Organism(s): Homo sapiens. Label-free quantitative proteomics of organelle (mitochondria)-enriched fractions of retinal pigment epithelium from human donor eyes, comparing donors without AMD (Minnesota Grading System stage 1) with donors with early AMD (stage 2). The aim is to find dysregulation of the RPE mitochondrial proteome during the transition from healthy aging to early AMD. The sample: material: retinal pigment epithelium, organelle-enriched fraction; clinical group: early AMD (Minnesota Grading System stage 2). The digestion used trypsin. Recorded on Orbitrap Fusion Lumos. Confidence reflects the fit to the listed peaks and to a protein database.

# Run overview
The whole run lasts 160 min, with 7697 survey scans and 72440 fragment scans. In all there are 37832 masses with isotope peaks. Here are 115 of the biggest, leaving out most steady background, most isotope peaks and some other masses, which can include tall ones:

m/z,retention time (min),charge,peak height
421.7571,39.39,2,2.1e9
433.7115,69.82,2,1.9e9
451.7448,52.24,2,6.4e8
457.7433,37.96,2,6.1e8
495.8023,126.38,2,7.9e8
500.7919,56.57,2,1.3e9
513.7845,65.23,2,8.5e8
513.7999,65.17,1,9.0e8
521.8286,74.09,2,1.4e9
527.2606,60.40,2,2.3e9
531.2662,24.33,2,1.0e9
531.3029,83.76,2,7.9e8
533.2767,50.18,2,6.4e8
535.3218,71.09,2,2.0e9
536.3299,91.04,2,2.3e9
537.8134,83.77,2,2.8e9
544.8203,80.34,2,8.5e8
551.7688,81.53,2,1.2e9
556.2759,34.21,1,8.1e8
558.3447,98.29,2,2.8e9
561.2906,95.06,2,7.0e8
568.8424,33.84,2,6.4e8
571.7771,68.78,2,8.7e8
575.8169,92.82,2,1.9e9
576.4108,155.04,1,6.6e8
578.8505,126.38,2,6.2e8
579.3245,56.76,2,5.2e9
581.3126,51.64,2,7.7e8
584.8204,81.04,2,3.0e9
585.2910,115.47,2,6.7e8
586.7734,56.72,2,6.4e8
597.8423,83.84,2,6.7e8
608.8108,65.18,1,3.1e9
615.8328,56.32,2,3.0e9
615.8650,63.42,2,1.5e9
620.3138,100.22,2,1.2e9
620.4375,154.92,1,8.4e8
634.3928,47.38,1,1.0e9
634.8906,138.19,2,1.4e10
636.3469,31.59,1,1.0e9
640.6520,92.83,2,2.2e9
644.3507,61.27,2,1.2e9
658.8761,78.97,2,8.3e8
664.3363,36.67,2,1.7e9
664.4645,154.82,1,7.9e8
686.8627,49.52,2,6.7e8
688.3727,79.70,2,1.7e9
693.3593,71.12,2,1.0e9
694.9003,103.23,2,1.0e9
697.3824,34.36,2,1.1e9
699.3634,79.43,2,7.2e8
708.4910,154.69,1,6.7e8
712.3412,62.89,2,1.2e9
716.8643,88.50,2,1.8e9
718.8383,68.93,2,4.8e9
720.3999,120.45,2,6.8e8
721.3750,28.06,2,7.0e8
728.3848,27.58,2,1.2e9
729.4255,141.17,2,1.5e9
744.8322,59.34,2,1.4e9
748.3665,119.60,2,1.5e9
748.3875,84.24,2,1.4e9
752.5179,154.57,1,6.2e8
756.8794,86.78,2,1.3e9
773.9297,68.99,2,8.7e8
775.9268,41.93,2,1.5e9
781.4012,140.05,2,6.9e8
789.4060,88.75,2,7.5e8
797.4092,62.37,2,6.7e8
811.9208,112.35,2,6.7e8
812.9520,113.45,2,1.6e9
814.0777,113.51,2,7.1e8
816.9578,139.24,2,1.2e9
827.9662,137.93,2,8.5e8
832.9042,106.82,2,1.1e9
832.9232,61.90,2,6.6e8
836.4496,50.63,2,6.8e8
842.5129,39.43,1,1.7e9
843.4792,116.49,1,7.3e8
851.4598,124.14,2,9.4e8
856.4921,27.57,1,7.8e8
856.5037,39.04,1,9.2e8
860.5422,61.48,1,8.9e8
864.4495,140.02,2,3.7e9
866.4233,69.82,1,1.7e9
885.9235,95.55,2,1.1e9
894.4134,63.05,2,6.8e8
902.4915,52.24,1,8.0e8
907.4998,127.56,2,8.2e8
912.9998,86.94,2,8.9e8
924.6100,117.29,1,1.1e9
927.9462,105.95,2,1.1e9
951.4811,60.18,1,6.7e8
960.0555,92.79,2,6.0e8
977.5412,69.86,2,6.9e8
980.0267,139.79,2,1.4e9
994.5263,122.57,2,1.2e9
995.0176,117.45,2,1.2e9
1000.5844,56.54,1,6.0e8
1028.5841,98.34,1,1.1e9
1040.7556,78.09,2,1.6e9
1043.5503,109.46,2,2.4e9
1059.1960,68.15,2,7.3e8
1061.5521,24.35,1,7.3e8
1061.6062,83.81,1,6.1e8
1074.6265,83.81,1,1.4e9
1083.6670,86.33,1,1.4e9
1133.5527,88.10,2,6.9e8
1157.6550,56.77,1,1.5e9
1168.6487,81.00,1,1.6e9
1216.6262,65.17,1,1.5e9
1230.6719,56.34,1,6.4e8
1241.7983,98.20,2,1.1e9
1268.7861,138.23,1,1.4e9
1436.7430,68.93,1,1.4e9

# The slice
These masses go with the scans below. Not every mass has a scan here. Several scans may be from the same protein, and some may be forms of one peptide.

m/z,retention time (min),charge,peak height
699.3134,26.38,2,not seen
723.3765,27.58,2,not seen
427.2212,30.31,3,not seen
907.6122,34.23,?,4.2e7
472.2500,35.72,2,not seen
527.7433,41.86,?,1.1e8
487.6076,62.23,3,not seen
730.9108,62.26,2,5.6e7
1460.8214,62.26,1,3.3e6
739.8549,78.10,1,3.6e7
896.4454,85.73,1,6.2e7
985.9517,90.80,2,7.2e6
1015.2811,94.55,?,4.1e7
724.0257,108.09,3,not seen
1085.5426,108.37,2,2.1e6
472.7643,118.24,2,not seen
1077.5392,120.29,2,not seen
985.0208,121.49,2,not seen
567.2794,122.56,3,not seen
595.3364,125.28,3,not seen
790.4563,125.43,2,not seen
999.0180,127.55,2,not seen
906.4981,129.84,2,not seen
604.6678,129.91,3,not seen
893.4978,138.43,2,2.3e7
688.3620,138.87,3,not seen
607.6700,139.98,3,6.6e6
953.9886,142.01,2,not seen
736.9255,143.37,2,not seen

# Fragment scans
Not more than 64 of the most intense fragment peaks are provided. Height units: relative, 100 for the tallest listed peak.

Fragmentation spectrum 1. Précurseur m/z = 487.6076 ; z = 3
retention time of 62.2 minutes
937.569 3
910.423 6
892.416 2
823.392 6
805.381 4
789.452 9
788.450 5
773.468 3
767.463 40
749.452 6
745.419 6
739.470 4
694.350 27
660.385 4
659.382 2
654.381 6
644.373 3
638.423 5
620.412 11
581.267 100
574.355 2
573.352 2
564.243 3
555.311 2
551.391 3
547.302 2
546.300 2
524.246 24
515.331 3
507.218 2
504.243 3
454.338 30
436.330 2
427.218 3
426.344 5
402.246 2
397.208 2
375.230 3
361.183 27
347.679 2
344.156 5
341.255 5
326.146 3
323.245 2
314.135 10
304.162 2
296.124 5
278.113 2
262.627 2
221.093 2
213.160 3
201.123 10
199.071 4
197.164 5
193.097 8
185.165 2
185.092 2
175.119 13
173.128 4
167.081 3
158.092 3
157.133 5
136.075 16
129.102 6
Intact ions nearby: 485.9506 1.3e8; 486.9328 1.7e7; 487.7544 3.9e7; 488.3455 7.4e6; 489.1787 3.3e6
Candidate: KLVIPSELGYGER
P(correct): 99%
Fragment matches: 136.075 imm. Y, 158.092 y1-NH3, 167.081 PS-H2O internal, 175.119 y1, 185.092 PS internal, 185.165 LV-CO internal, 193.097 GY-CO internal, 213.160 LV internal, 221.093 GY internal, 262.627 y4++, 278.113 GYG internal, 296.124 PSE-H2O internal, 304.162 y2, 314.135 PSE internal, 323.245 b3-H2O, 341.255 b3, 344.156 y3-NH3, 347.679 y6++, 361.183 y3, 375.230 b7-H2O++, 426.344 a4, 427.218 IPSE internal, 436.330 b4-H2O, 454.338 b4, 504.243 y9++, 507.218 y4-NH3, 524.246 y4, 551.391 b5, 564.243 y5-NH3, 581.267 y5, 620.412 b6-H2O, 638.423 b6, 694.350 y6, 739.470 a7, 749.452 b7-H2O, 767.463 b7, 805.381 y7-H2O, 823.392 y7, 892.416 y8-H2O, 910.423 y8, 937.569 b9

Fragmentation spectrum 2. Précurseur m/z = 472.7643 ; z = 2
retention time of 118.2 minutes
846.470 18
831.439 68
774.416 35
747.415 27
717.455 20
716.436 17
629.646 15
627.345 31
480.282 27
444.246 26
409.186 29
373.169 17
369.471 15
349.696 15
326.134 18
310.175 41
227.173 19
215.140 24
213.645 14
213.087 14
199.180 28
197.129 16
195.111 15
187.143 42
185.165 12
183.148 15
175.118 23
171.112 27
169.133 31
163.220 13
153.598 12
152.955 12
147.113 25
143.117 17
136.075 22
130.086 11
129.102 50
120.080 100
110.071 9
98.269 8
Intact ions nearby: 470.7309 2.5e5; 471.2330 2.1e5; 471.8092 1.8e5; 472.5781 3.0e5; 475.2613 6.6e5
Candidate: LGFFGIYK
P(correct): 99%
Fragment matches: 120.080 imm. F, 129.102 y1-H2O, 130.086 y1-NH3, 136.075 imm. Y, 143.117 a2, 147.113 y1, 171.112 b2, 310.175 y2, 409.186 GFFG internal, 480.282 y4, 627.345 y5, 774.416 y6, 831.439 y7

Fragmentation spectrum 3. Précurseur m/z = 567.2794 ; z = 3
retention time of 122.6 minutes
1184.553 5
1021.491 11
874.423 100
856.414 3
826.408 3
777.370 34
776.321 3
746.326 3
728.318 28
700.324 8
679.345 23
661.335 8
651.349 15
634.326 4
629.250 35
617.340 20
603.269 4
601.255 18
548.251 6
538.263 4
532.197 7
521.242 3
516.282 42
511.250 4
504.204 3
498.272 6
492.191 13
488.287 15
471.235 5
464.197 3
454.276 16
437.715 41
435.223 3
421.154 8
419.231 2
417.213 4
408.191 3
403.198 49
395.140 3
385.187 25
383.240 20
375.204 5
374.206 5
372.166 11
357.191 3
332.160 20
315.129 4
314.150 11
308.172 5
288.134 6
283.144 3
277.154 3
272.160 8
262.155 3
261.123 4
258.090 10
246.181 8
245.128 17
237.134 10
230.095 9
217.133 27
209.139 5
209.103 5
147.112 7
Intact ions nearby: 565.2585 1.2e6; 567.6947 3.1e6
Candidate: PFSAIYFPC[Carbamidomethyl]YAHVK
P(correct): 99%
Fragment matches: 147.112 y1, 209.103 AH internal, 209.139 HV-CO internal, 217.133 a2, 230.095 PC[Carbamidomethyl]-CO internal, 237.134 HV internal, 245.128 b2, 246.181 y2, 258.090 PC[Carbamidomethyl] internal, 272.160 SAI internal, 277.154 IY internal, 308.172 AHV internal, 314.150 b3-H2O, 332.160 b3, 372.166 YAH internal, 375.204 a4, 383.240 y3, 385.187 b4-H2O, 395.140 C[Carbamidomethyl]YA internal, 403.198 b4, 408.191 YFP internal, 419.231 FSAI internal, 421.154 PC[Carbamidomethyl]Y internal, 435.223 SAIY internal, 437.715 y7++, 454.276 y4, 471.235 YAHV internal, 488.287 a5, 492.191 PC[Carbamidomethyl]YA internal, 498.272 b5-H2O, 511.250 y8++, 516.282 b5, 532.197 C[Carbamidomethyl]YAH internal, 617.340 y5, 629.250 PC[Carbamidomethyl]YAH internal, 651.349 a6, 661.335 b6-H2O, 679.345 b6, 728.318 PC[Carbamidomethyl]YAHV internal, 777.370 y6, 826.408 b7, 874.423 y7, 1021.491 y8, 1184.553 y9

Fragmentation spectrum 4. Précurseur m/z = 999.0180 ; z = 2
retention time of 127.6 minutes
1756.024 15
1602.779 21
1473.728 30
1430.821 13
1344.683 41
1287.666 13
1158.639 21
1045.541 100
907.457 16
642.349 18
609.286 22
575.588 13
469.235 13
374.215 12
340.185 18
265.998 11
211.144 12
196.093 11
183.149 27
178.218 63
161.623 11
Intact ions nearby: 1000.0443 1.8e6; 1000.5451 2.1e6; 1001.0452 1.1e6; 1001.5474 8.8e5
Candidate: IAPLEEGT[Formyl]LPFNLAEAQR
P(correct): 40%
Fragment matches: 183.149 PL-CO internal, 211.144 PL internal, 340.185 PLE internal, 374.215 y3, 1045.541 y9, 1158.639 y10, 1287.666 y11, 1344.683 y12, 1473.728 y13, 1602.779 y14

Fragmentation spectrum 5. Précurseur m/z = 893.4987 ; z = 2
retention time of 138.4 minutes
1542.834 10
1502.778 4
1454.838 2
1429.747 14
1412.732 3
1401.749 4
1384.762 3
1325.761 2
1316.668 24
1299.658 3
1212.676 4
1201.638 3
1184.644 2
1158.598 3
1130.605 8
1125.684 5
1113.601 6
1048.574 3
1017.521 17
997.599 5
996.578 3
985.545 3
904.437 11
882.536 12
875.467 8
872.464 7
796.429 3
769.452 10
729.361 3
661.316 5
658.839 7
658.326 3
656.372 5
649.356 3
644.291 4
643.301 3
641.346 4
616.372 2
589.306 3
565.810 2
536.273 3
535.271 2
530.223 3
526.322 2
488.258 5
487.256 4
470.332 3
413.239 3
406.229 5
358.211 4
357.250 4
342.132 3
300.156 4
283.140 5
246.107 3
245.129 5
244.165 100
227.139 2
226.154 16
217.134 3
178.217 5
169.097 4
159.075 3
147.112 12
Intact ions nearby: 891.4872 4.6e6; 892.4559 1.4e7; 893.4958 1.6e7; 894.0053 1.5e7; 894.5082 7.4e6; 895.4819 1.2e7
Candidate: SASSTNLKDILADLIPK
P(correct): 99%
Fragment matches: 147.112 y1, 159.075 b2, 226.154 y2-H2O, 227.139 y2-NH3, 244.165 y2, 246.107 b3, 300.156 LAD internal, 357.250 y3, 413.239 DILA internal, 470.332 y4, 530.223 b6-H2O, 565.810 b11++, 643.301 b7-H2O, 644.291 b7-NH3, 658.839 b13++, 661.316 b7, 904.437 b9, 997.599 y9, 1017.521 b10, 1125.684 y10, 1130.605 b11, 1201.638 b12, 1299.658 b13-NH3, 1316.668 b13, 1401.749 a14, 1412.732 b14-NH3, 1429.747 b14, 1542.834 b15

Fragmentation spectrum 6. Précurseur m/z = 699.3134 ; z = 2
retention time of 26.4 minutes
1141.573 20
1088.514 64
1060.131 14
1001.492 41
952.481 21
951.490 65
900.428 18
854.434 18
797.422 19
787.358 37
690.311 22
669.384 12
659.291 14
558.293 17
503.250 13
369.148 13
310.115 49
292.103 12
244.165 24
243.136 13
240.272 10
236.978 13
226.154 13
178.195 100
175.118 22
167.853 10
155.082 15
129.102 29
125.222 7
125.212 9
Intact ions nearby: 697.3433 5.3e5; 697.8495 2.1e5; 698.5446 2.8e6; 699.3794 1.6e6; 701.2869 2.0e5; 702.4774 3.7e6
Candidate: DGHSTLQMD[Dehydrated]GAQR
P(correct): 85%
Fragment matches: 175.118 y1, 292.103 b3-H2O, 310.115 b3, 659.291 y6, 690.311 prec-H2O++, 787.358 y7, 900.428 y8, 1001.492 y9, 1088.514 y10

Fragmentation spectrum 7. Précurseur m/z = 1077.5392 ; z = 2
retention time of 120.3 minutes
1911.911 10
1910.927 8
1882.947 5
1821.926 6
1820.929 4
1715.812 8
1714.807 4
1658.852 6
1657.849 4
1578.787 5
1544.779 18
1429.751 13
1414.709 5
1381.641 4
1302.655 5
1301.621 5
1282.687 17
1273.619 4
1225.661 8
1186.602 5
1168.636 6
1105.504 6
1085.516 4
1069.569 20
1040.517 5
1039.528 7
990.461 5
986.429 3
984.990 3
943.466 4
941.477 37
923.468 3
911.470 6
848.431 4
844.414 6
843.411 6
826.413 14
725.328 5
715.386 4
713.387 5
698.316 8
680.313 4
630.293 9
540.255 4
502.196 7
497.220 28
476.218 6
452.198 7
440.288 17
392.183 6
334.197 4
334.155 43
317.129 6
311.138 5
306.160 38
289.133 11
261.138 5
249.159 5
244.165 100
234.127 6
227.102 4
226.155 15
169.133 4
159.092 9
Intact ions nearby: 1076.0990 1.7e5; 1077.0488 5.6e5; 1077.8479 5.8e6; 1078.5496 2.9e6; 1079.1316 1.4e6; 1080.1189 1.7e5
Candidate: WFYIDFGGVKPMGSEPVPK
P(correct): 99%
Fragment matches: 159.092 imm. W, 226.155 y2-H2O, 227.102 EP internal, 244.165 y2, 306.160 a2, 311.138 FY internal, 334.155 b2, 392.183 YID internal, 440.288 y4, 497.220 b3, 502.196 PMGSE internal, 713.387 y7, 715.386 y14++, 725.328 b5, 826.413 y8-H2O, 844.414 y8, 923.468 y9-H2O, 941.477 y9, 986.429 b8, 1069.569 y10, 1085.516 b9, 1168.636 y11, 1225.661 y12, 1282.687 y13, 1429.751 y14, 1544.779 y15, 1657.849 y16, 1658.852 y16 iso1, 1714.807 b15, 1715.812 b15 iso1, 1820.929 y17, 1821.926 y17 iso1, 1910.927 b17

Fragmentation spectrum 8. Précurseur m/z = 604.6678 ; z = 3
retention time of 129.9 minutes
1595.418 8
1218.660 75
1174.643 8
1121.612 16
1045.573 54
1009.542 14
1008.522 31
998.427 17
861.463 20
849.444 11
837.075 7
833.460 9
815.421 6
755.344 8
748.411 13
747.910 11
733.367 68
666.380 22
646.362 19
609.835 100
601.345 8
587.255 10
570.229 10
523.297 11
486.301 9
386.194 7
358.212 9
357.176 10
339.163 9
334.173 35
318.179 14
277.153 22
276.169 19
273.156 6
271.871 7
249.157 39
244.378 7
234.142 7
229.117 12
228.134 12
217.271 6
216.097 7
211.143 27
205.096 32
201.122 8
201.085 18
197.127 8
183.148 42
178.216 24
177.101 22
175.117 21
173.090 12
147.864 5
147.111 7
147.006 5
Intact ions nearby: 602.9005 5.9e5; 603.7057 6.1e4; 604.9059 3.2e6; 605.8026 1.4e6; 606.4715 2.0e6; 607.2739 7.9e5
Candidate: FGLYLPLFKPS[Formyl]VSTSK
P(correct): 40%
Competing matches: FGLYLPLFKPSVS[Formyl]TSK [30%]; FGLYLPLFKPSVST[Formyl]SK [10%]
The doubt is over which residue is modified.
Fragment matches (first sequence): 147.111 y1, 177.101 a2, 183.148 LP-CO internal, 205.096 b2, 211.143 LP internal, 234.142 y2, 249.157 LY-CO internal, 276.169 FK internal, 277.153 LY internal, 318.179 b3, 334.173 GLY internal, 358.212 PLF internal, 486.301 PLFK internal, 609.835 y11++, 646.362 b11++, 666.380 y12++, 733.367 y7, 747.910 y13++, 748.411 y13++ iso1, 861.463 y8, 1008.522 y9, 1121.612 y10, 1218.660 y11

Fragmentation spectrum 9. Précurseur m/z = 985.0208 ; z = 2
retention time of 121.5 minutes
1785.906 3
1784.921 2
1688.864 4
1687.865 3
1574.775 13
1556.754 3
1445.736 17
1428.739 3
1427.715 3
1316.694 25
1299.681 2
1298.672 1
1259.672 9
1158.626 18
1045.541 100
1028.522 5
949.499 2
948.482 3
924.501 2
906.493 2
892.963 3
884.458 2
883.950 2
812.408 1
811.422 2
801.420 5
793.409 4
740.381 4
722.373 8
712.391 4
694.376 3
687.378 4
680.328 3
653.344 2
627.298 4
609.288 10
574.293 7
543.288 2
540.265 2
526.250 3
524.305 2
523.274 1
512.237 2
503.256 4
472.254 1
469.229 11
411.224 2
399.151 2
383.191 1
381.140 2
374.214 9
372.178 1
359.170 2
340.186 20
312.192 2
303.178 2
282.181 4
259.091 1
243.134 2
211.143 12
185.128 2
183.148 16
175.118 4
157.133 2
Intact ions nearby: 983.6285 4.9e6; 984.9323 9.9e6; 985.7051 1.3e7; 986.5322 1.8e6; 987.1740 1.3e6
Candidate: IAPLEEGTLPFNLAEAQR
P(correct): 99%
Fragment matches: 157.133 a2, 175.118 y1, 183.148 PL-CO internal, 185.128 b2, 211.143 PL internal, 243.134 LE internal, 259.091 EE internal, 282.181 b3, 303.178 y2, 312.192 TLP internal, 340.186 PLE internal, 359.170 PFN internal, 372.178 LEE internal, 374.214 y3, 411.224 APLE internal, 469.229 PLEE internal, 472.254 LPFN internal, 503.256 y4, 523.274 y9++, 524.305 b5, 526.250 PLEEG internal, 543.288 PFNLA internal, 574.293 y5, 627.298 PLEEGT internal, 653.344 b6, 687.378 y6, 793.409 b8-H2O, 801.420 y7, 811.422 b8, 883.950 y16-H2O++, 884.458 y16-H2O++ iso1, 892.963 y16++, 906.493 b9-H2O, 924.501 b9, 948.482 y8, 1028.522 y9-NH3, 1045.541 y9, 1158.626 y10, 1259.672 y11, 1298.672 y12-H2O, 1299.681 y12-H2O iso1, 1316.694 y12, 1427.715 y13-H2O, 1445.736 y13, 1556.754 y14-H2O, 1574.775 y14, 1687.865 y15, 1688.864 y15 iso1, 1784.921 y16

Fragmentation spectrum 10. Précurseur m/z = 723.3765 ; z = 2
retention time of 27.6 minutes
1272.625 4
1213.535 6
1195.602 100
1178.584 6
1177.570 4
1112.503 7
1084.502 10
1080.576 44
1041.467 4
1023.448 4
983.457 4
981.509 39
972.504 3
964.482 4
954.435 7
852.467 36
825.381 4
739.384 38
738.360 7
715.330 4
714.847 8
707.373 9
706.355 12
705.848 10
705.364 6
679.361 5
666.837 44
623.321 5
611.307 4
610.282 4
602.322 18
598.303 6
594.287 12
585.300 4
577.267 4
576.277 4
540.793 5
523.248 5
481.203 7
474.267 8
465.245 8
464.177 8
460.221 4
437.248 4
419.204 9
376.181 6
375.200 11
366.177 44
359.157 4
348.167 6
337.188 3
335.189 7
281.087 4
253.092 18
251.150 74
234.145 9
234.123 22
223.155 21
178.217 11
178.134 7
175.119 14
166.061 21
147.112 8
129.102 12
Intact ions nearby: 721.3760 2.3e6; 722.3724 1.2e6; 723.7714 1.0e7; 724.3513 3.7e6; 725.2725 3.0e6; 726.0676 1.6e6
Candidate: LHDVELHQVAER
P(correct): 99%
Fragment matches: 175.119 y1, 223.155 a2, 251.150 b2, 253.092 HD internal, 348.167 b3-H2O, 366.177 b3, 375.200 y3, 437.248 a4, 465.245 b4, 474.267 y4, 481.203 HDVE internal, 540.793 y9++, 576.277 b5-H2O, 585.300 y5-NH3, 594.287 b5, 598.303 y10++, 602.322 y5, 666.837 y11++, 707.373 b6, 739.384 y6, 852.467 y7, 964.482 y8-NH3, 981.509 y8, 1080.576 y9, 1178.584 y10-NH3, 1195.602 y10

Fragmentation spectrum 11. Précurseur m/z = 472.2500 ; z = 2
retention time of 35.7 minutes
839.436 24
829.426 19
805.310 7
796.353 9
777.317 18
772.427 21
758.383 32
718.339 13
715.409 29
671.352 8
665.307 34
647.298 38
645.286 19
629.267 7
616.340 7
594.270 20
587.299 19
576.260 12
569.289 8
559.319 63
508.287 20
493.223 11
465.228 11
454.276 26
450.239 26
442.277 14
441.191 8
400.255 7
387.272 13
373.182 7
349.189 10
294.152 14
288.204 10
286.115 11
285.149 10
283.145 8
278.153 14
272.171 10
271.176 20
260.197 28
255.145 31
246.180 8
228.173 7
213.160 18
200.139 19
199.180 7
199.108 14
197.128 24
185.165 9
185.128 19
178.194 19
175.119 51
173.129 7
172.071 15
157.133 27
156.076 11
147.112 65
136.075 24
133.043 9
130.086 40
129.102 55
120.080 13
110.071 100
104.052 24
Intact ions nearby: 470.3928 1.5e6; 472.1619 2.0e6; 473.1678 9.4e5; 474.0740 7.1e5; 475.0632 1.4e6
Candidate: NGGGVGDVLR
P(correct): 99%
Fragment matches: 172.071 b2, 175.119 y1, 271.176 y2-NH3, 286.115 b4, 288.204 y2, 387.272 y3, 559.319 y5, 715.409 y7, 772.427 y8

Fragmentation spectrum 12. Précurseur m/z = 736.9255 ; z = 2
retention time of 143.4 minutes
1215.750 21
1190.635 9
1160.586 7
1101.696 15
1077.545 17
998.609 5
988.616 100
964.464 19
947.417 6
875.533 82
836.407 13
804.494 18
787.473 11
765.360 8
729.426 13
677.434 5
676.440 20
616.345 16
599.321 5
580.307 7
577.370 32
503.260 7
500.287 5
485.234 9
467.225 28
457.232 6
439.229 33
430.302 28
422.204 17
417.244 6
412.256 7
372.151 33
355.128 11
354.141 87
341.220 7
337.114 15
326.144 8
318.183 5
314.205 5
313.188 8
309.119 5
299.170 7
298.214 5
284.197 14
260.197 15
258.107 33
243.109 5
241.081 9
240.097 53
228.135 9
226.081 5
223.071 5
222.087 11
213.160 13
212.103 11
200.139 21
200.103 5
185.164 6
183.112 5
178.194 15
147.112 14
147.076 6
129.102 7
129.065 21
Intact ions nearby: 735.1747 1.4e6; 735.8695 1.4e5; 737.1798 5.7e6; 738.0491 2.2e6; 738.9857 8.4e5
Candidate: EQNILAQVFGILK
P(correct): 99%
Fragment matches: 129.102 y1-H2O, 147.112 y1, 200.103 AQ internal, 200.139 NI-CO internal, 228.135 NI internal, 240.097 b2-H2O, 241.081 b2-NH3, 243.109 QN internal, 258.107 b2, 260.197 y2, 284.197 GIL internal, 298.214 ILA internal, 299.170 AQV internal, 313.188 LAQ internal, 318.183 FGI internal, 341.220 NIL internal, 354.141 b3-H2O, 355.128 b3-NH3, 372.151 b3, 412.256 NILA internal, 430.302 y4, 467.225 b4-H2O, 485.234 b4, 577.370 y5, 580.307 b5-H2O, 676.440 y6, 787.473 y7-NH3, 804.494 y7, 875.533 y8, 988.616 y9, 1101.696 y10, 1215.750 y11

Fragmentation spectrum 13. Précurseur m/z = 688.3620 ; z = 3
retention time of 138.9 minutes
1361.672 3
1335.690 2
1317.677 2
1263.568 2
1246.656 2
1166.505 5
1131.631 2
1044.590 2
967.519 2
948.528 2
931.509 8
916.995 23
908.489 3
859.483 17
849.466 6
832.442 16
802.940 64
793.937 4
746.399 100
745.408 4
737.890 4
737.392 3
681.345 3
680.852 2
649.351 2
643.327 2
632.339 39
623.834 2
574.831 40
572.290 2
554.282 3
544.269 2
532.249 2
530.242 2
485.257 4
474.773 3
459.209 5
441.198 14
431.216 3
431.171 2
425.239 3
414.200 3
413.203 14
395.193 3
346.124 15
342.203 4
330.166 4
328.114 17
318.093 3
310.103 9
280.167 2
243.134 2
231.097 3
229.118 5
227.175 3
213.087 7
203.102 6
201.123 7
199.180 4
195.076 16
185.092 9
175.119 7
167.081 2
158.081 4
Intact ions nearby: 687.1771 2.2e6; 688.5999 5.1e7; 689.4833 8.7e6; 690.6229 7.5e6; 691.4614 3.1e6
Candidate: ETDLLLDDSLVSIFGNRR
P(correct): 99%
Fragment matches: 175.119 y1, 199.180 LL-CO internal, 201.123 SL internal, 203.102 a2, 213.087 b2-H2O, 227.175 LL internal, 229.118 DL internal, 231.097 b2, 243.134 y4-NH3++, 318.093 DDS internal, 328.114 b3-H2O, 330.166 TDL internal, 342.203 DLL internal, 346.124 b3, 425.239 y7++, 431.216 a4, 441.198 b4-H2O, 459.209 b4, 474.773 y8++, 485.257 y4-NH3, 554.282 b5-H2O, 572.290 b5, 574.831 y10++, 623.834 y11-NH3++, 632.339 y11++, 649.351 y5, 680.852 y12-H2O++, 681.345 y12-NH3++, 737.392 y13-H2O++, 737.890 y13-NH3++, 745.408 y6-NH3, 746.399 y13++, 793.937 y14-H2O++, 802.940 y14++, 832.442 y7-NH3, 849.466 y7, 859.483 y15++, 908.489 y16-NH3++, 916.995 y16++, 931.509 y8-NH3, 948.528 y8, 967.519 y17++, 1044.590 y9-NH3, 1131.631 y10-NH3, 1246.656 y11-NH3, 1361.672 y12-NH3

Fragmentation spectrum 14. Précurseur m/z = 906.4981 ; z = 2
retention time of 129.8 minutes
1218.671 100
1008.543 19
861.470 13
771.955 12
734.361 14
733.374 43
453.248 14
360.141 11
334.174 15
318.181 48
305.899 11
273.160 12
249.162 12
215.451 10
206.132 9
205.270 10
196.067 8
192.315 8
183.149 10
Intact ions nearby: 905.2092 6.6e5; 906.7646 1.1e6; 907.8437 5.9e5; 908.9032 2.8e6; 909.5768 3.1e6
Candidate: FGLYLPLFKPS[Formyl]VSTSK
P(correct): 10%
Competing matches: FGLYLPLFKPSVSTS[Formyl]K [10%]; FGLYLPLFKPSVS[Formyl]TSK [10%]
The doubt is over which residue is modified.
Fragment matches (first sequence): 318.181 b3, 334.174 GLY internal, 733.374 y7, 861.470 y8, 1008.543 y9, 1218.671 y11

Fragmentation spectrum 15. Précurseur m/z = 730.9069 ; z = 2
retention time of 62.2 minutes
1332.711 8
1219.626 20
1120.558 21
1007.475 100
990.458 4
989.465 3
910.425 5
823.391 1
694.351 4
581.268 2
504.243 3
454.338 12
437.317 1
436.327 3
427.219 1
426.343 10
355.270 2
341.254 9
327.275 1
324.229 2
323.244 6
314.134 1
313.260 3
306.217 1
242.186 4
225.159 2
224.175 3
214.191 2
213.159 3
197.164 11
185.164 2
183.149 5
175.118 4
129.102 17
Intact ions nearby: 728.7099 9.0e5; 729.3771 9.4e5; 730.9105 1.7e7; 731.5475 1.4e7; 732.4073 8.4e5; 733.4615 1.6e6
Same neutral mass as scan 1, in a different charge state and at about the same time. The peaks in common include that scan's b3, b4, y1, y5, y6, y7, y8 and y9++.
Candidate: KLVIPSELGYGER
P(correct): 99%
Fragment matches: 175.118 y1, 185.164 LV-CO internal, 213.159 LV internal, 214.191 a2, 224.175 b2-H2O, 225.159 b2-NH3, 242.186 b2, 313.260 a3, 314.134 PSE internal, 323.244 b3-H2O, 324.229 b3-NH3, 341.254 b3, 426.343 a4, 427.219 IPSE internal, 436.327 b4-H2O, 454.338 b4, 504.243 y9++, 581.268 y5, 694.351 y6, 823.391 y7, 910.425 y8, 989.465 y9-H2O, 990.458 y9-NH3, 1007.475 y9, 1120.558 y10, 1219.626 y11, 1332.711 y12

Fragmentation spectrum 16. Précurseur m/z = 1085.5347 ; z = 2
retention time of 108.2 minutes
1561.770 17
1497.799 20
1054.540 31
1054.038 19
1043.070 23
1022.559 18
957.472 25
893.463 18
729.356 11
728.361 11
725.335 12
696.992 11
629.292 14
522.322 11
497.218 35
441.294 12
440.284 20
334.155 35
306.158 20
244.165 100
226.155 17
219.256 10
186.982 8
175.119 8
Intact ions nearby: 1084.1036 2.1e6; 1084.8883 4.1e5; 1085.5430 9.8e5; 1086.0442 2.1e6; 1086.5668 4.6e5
Relative to scan 7, the neutral mass is about 15.99 Da heavier. Recurring here: that scan's b2, b3, b5, y2 and y4. Shifted by that mass: scan 7's y9 to 957.472.
Candidate: WFYIDFGGVKPM[Oxidation]GSEPVPK
P(correct): 90%
Fragment matches: 226.155 y2-H2O, 244.165 y2, 306.158 a2, 334.155 b2, 440.284 y4, 497.218 b3, 725.335 b5, 729.356 b12++, 957.472 y9

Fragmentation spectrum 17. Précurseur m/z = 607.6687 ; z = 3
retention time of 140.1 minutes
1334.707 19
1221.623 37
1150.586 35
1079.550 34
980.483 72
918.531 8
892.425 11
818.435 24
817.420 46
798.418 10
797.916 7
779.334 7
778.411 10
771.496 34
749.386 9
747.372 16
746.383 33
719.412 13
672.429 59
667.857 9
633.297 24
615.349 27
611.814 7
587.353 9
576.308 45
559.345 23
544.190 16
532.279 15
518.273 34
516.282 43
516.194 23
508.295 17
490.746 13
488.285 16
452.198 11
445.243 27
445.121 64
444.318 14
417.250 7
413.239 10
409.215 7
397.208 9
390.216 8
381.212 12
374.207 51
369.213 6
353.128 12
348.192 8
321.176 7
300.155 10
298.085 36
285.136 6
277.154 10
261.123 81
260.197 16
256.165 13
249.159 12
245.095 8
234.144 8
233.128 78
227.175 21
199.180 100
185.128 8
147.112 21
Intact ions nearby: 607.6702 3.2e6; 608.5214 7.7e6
Candidate: LLPYLAAVYALDHFSK
P(correct): 99%
Fragment matches: 147.112 y1, 199.180 a2, 227.175 b2, 234.144 y2, 256.165 LAA internal, 300.155 ALD internal, 348.192 YLA internal, 374.207 LPY internal, 381.212 y3, 409.215 y7++, 445.243 PYLA internal, 490.746 y8++, 516.282 PYLAA internal, 518.273 y4, 532.279 y14+++, 615.349 PYLAAV internal, 633.297 y5, 667.857 y12++, 746.383 y6, 749.386 y13++, 797.916 y14++, 798.418 y14++ iso1, 817.420 y7, 980.483 y8, 1079.550 y9, 1150.586 y10, 1221.623 y11, 1334.707 y12

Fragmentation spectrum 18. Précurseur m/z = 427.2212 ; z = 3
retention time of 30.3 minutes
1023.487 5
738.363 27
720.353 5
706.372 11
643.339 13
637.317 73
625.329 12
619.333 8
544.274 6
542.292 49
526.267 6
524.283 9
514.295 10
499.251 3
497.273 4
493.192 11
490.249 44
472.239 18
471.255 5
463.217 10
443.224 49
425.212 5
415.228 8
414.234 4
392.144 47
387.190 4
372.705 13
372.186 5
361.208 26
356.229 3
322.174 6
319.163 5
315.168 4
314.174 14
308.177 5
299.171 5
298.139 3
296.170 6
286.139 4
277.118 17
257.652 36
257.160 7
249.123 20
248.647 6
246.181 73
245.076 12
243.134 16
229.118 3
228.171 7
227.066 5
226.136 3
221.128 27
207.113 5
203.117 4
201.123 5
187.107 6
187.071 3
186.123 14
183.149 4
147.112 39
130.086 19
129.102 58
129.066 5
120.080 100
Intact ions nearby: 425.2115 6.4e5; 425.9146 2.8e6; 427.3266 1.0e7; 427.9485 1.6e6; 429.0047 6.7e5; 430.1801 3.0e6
Candidate: AGKGEVTFEDVK
P(correct): 99%
Fragment matches: 120.080 b3-H2O++, 129.066 b2, 129.102 y1-H2O, 130.086 y1-NH3, 147.112 y1, 186.123 GK internal, 187.071 GE internal, 201.123 VT internal, 221.128 TF-CO internal, 227.066 ED-H2O internal, 228.171 y2-H2O, 229.118 EV internal, 245.076 ED internal, 246.181 y2, 249.123 TF internal, 257.160 b3, 277.118 FE internal, 286.139 GEV internal, 296.170 b4-H2O, 315.168 KGE internal, 319.163 y5++, 322.174 b7++, 361.208 y3, 372.186 GKGE internal, 387.190 b8-NH3++, 392.144 FED internal, 414.234 KGEV internal, 415.228 a5, 425.212 b5-H2O, 443.224 b5, 472.239 y4-H2O, 490.249 y4, 493.192 TFED internal, 514.295 a6, 524.283 b6-H2O, 542.292 b6, 625.329 b7-H2O, 637.317 y5, 643.339 b7, 720.353 y6-H2O, 738.363 y6, 1023.487 y9

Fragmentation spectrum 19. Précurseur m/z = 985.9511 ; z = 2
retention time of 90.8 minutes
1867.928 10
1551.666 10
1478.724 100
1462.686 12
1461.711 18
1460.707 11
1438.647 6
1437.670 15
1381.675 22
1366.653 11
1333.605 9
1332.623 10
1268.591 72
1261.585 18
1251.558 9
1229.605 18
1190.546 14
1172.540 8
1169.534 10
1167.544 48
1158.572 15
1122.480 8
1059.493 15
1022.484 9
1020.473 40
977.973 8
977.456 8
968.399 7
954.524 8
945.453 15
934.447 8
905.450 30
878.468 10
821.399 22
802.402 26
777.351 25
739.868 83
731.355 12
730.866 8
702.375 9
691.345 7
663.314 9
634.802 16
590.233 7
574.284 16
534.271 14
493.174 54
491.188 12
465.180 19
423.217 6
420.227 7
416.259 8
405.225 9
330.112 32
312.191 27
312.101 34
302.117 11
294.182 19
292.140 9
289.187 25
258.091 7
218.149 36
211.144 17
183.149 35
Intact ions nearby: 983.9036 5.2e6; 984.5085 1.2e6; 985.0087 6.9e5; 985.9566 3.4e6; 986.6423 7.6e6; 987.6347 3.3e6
Candidate: C[Pyro-carbamidomethyl]SVYPLTFDKNENMAAK
P(correct): 55%
Fragment matches: 183.149 PL-CO internal, 211.144 PL internal, 218.149 y2, 289.187 y3, 294.182 PLT-H2O internal, 302.117 a3, 312.101 b3-H2O, 312.191 PLT internal, 330.112 b3, 420.227 y4, 465.180 a4, 493.174 b4, 534.271 y5, 574.284 PLTFD internal, 590.233 b5, 634.802 y11++, 663.314 y6, 691.345 y12++, 730.866 y13-H2O++, 731.355 y13-NH3++, 739.868 y13++, 777.351 y7, 821.399 y14++, 905.450 y8, 1020.473 y9, 1167.544 y10, 1251.558 y11-NH3, 1268.591 y11, 1381.675 y12, 1460.707 y13-H2O, 1461.711 y13-NH3, 1478.724 y13, 1551.666 b13

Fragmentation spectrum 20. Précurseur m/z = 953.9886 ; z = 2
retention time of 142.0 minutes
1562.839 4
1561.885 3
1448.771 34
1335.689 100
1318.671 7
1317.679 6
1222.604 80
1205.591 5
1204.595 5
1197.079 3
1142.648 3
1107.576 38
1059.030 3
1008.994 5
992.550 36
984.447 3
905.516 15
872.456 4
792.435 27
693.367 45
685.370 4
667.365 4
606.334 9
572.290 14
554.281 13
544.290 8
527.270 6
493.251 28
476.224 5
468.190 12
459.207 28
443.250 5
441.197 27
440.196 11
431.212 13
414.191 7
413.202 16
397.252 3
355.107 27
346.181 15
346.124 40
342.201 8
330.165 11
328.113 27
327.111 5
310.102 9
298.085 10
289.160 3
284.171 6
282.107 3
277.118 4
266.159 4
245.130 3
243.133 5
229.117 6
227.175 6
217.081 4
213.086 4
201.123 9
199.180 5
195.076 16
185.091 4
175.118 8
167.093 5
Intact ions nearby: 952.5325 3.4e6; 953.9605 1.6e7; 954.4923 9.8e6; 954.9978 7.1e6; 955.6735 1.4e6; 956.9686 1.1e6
Compared with scan 13, this peptide measures about 156.10 Da lighter. Recurring here: that scan's b3, b4, b5 and y1. Moved by the same mass: that scan's y5 to 493.251 (y4 here), y7 to 693.367 (y6 here), y8 to 792.435 (y7 here).
Candidate: ETDLLLDDSLVSIFGNR
P(correct): 99%
Fragment matches: 175.118 y1, 199.180 LL-CO internal, 201.123 SL internal, 213.086 b2-H2O, 217.081 TD internal, 227.175 LL internal, 229.117 DL internal, 289.160 y2, 328.113 b3-H2O, 330.165 TDL internal, 342.201 DLL internal, 346.124 b3, 346.181 y3, 431.212 a4, 441.197 b4-H2O, 443.250 TDLL internal, 459.207 b4, 476.224 y4-NH3, 493.251 y4, 554.281 b5-H2O, 572.290 b5, 606.334 y5, 667.365 b6-H2O, 685.370 b6, 693.367 y6, 792.435 y7, 905.516 y8, 984.447 b9-H2O, 992.550 y9, 1107.576 y10, 1204.595 y11-H2O, 1205.591 y11-H2O iso1, 1222.604 y11, 1317.679 y12-H2O, 1318.671 y12-NH3, 1335.689 y12, 1448.771 y13

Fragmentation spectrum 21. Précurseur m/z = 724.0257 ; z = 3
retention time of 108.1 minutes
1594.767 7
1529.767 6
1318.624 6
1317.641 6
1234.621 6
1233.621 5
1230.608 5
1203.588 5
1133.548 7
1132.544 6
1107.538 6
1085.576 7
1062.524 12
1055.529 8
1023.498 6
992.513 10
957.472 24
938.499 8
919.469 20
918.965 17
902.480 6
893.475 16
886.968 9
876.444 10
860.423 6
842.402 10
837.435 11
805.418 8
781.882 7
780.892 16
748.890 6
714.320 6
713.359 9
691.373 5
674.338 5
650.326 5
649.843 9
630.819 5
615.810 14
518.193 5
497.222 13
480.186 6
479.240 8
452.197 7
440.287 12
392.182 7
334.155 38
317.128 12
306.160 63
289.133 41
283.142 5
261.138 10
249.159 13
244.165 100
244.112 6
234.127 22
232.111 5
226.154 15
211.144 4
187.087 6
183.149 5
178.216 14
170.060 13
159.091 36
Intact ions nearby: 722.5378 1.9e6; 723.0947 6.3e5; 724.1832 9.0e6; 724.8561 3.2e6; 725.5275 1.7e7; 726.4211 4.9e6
Same neutral mass as scan 16, in a different charge state and at about the same time. The peaks in common include scan 16's b2, b3, y2, y4 and y9.
Candidate: WFYIDFGGVKPM[Oxidation]GSEPVPK
P(correct): 99%
Fragment matches: 159.091 imm. W, 226.154 y2-H2O, 244.165 y2, 306.160 a2, 334.155 b2, 392.182 YID internal, 440.287 y4, 479.240 y9++, 497.222 b3, 518.193 PM[Oxidation]GSE internal, 649.843 y13++, 748.890 y15-CH4SO++, 780.892 y15++, 837.435 y16++, 842.402 y8-H2O, 860.423 y8, 886.968 y17-CH4SO++, 893.475 y9-CH4SO, 918.965 y17++, 919.469 y17++ iso1, 957.472 y9, 1085.576 y10

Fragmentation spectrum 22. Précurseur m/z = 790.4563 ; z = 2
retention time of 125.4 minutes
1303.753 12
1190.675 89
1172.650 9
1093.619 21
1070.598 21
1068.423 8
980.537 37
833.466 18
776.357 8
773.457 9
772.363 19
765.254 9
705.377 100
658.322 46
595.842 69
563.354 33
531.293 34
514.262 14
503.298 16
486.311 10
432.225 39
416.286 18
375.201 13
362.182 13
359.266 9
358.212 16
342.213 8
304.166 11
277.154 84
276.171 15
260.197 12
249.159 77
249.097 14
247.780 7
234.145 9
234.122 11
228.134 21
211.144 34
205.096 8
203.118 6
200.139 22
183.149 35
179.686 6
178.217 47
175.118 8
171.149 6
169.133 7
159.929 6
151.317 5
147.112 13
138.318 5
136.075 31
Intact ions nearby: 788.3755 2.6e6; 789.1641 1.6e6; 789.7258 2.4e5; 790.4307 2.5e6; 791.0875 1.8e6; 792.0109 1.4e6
Candidate: LYLPLFKPSVSTSK
P(correct): 99%
Fragment matches: 136.075 imm. Y, 147.112 y1, 183.149 LP-CO internal, 211.144 LP internal, 234.145 y2, 249.159 a2, 276.171 FK internal, 277.154 b2, 358.212 PLF internal, 595.842 y11++, 705.377 y7, 833.466 y8, 980.537 y9, 1093.619 y10, 1190.675 y11, 1303.753 y12

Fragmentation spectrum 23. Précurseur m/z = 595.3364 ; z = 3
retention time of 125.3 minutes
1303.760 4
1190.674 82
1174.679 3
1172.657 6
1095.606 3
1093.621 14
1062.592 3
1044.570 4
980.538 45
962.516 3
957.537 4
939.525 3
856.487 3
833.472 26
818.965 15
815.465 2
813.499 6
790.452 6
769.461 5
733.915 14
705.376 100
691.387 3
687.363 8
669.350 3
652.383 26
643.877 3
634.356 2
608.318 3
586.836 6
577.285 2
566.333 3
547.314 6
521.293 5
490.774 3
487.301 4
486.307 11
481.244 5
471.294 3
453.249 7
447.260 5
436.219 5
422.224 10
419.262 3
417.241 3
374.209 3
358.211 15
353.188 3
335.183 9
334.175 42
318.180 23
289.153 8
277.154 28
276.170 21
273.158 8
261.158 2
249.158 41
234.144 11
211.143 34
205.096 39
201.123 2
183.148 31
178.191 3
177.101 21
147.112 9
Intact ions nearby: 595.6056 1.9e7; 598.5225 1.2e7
Relative to scan 22, this peptide measures about 204.09 Da heavier. The peaks in common include scan 22's y1, y2, y7, y8, y9, y10, y11 and y12. Moved by the same mass: scan 22's b2 to 481.244 (b4 here).
Candidate: FGLYLPLFKPSVSTSK
P(correct): 99%
Fragment matches: 147.112 y1, 177.101 a2, 183.148 LP-CO internal, 205.096 b2, 211.143 LP internal, 234.144 y2, 249.158 LY-CO internal, 261.158 LF internal, 276.170 FK internal, 277.154 LY internal, 318.180 b3, 334.175 GLY internal, 353.188 y7++, 358.211 PLF internal, 374.209 YLP internal, 417.241 y8++, 422.224 y4, 447.260 GLYL internal, 453.249 a4, 471.294 LPLF internal, 481.244 b4, 486.307 PLFK internal, 490.774 y9++, 521.293 y5, 547.314 y10++, 586.836 y11-H2O++, 608.318 y6, 643.877 y12-NH3++, 652.383 y12++, 687.363 y7-H2O, 691.387 b6, 705.376 y7, 733.915 y13++, 790.452 y14++, 815.465 y8-H2O, 818.965 y15++, 833.472 y8, 980.538 y9, 1062.592 b9-NH3, 1093.621 y10, 1172.657 y11-H2O, 1190.674 y11, 1303.760 y12

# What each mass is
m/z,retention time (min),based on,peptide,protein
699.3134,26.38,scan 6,DGHSTLQMD[Dehydrated]GAQR,KCNJ13
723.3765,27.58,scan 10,LHDVELHQVAER,GNB5
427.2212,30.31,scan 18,AGKGEVTFEDVK,SLC25A13
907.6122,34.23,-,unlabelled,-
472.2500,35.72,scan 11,NGGGVGDVLR,ITPR2
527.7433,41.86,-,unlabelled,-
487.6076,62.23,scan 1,KLVIPSELGYGER,FKBP2
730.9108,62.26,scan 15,KLVIPSELGYGER,FKBP2
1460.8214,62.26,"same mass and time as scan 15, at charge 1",KLVIPSELGYGER,FKBP2
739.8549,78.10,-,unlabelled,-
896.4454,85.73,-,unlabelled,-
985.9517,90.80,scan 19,C[Pyro-carbamidomethyl]SVYPLTFDKNENMAAK (uncertain),"GNB5, if the peptide is right"
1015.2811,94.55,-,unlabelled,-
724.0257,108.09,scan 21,WFYIDFGGVKPM[Oxidation]GSEPVPK,SLC25A13
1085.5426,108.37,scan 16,WFYIDFGGVKPM[Oxidation]GSEPVPK,SLC25A13
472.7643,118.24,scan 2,LGFFGIYK,SLC25A13
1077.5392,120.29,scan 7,WFYIDFGGVKPMGSEPVPK,SLC25A13
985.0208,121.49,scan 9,IAPLEEGTLPFNLAEAQR,SLC25A13
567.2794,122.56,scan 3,PFSAIYFPC[Carbamidomethyl]YAHVK,SLC25A13
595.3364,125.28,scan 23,FGLYLPLFKPSVSTSK,SLC25A13
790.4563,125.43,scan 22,LYLPLFKPSVSTSK,SLC25A13
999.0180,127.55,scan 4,IAPLEEGT[Formyl]LPFNLAEAQR (only a guess),"SLC25A13, if the peptide is right"
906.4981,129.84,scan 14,FGLYLPLFKPS[Formyl]VSTSK (only a guess),"SLC25A13, if the peptide is right"
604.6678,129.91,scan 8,FGLYLPLFKPS[Formyl]VSTSK (site uncertain),SLC25A13
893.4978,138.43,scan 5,SASSTNLKDILADLIPK,CS
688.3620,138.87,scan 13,ETDLLLDDSLVSIFGNRR,PRDX5
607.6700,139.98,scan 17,LLPYLAAVYALDHFSK,ACOX3
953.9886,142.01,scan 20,ETDLLLDDSLVSIFGNR,PRDX5
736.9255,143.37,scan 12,EQNILAQVFGILK,ITPR2

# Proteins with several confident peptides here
- Scans 2, 3, 7, 8, 9, 16, 18, 21, 22 and 23: 7 peptides of Electrogenic aspartate/glutamate antiporter SLC25A13, mitochondrial (SLC25A13, Q9UJS0). These scans cover residues 102-113, 293-310, 477-484, 495-508, 606-624 and 654-669 of its 675 residues. Scans 4 and 14 may belong here too.
- Scans 11 and 12: 2 peptides of Inositol 1,4,5-trisphosphate-gated calcium channel ITPR2 (ITPR2, Q14571). These scans cover residues 511-523 and 2496-2505 of its 2701 residues.
- Scans 13 and 20: 2 peptides of Peroxiredoxin-5, mitochondrial (PRDX5, P30044). These scans cover residues 160-177 of its 214 residues.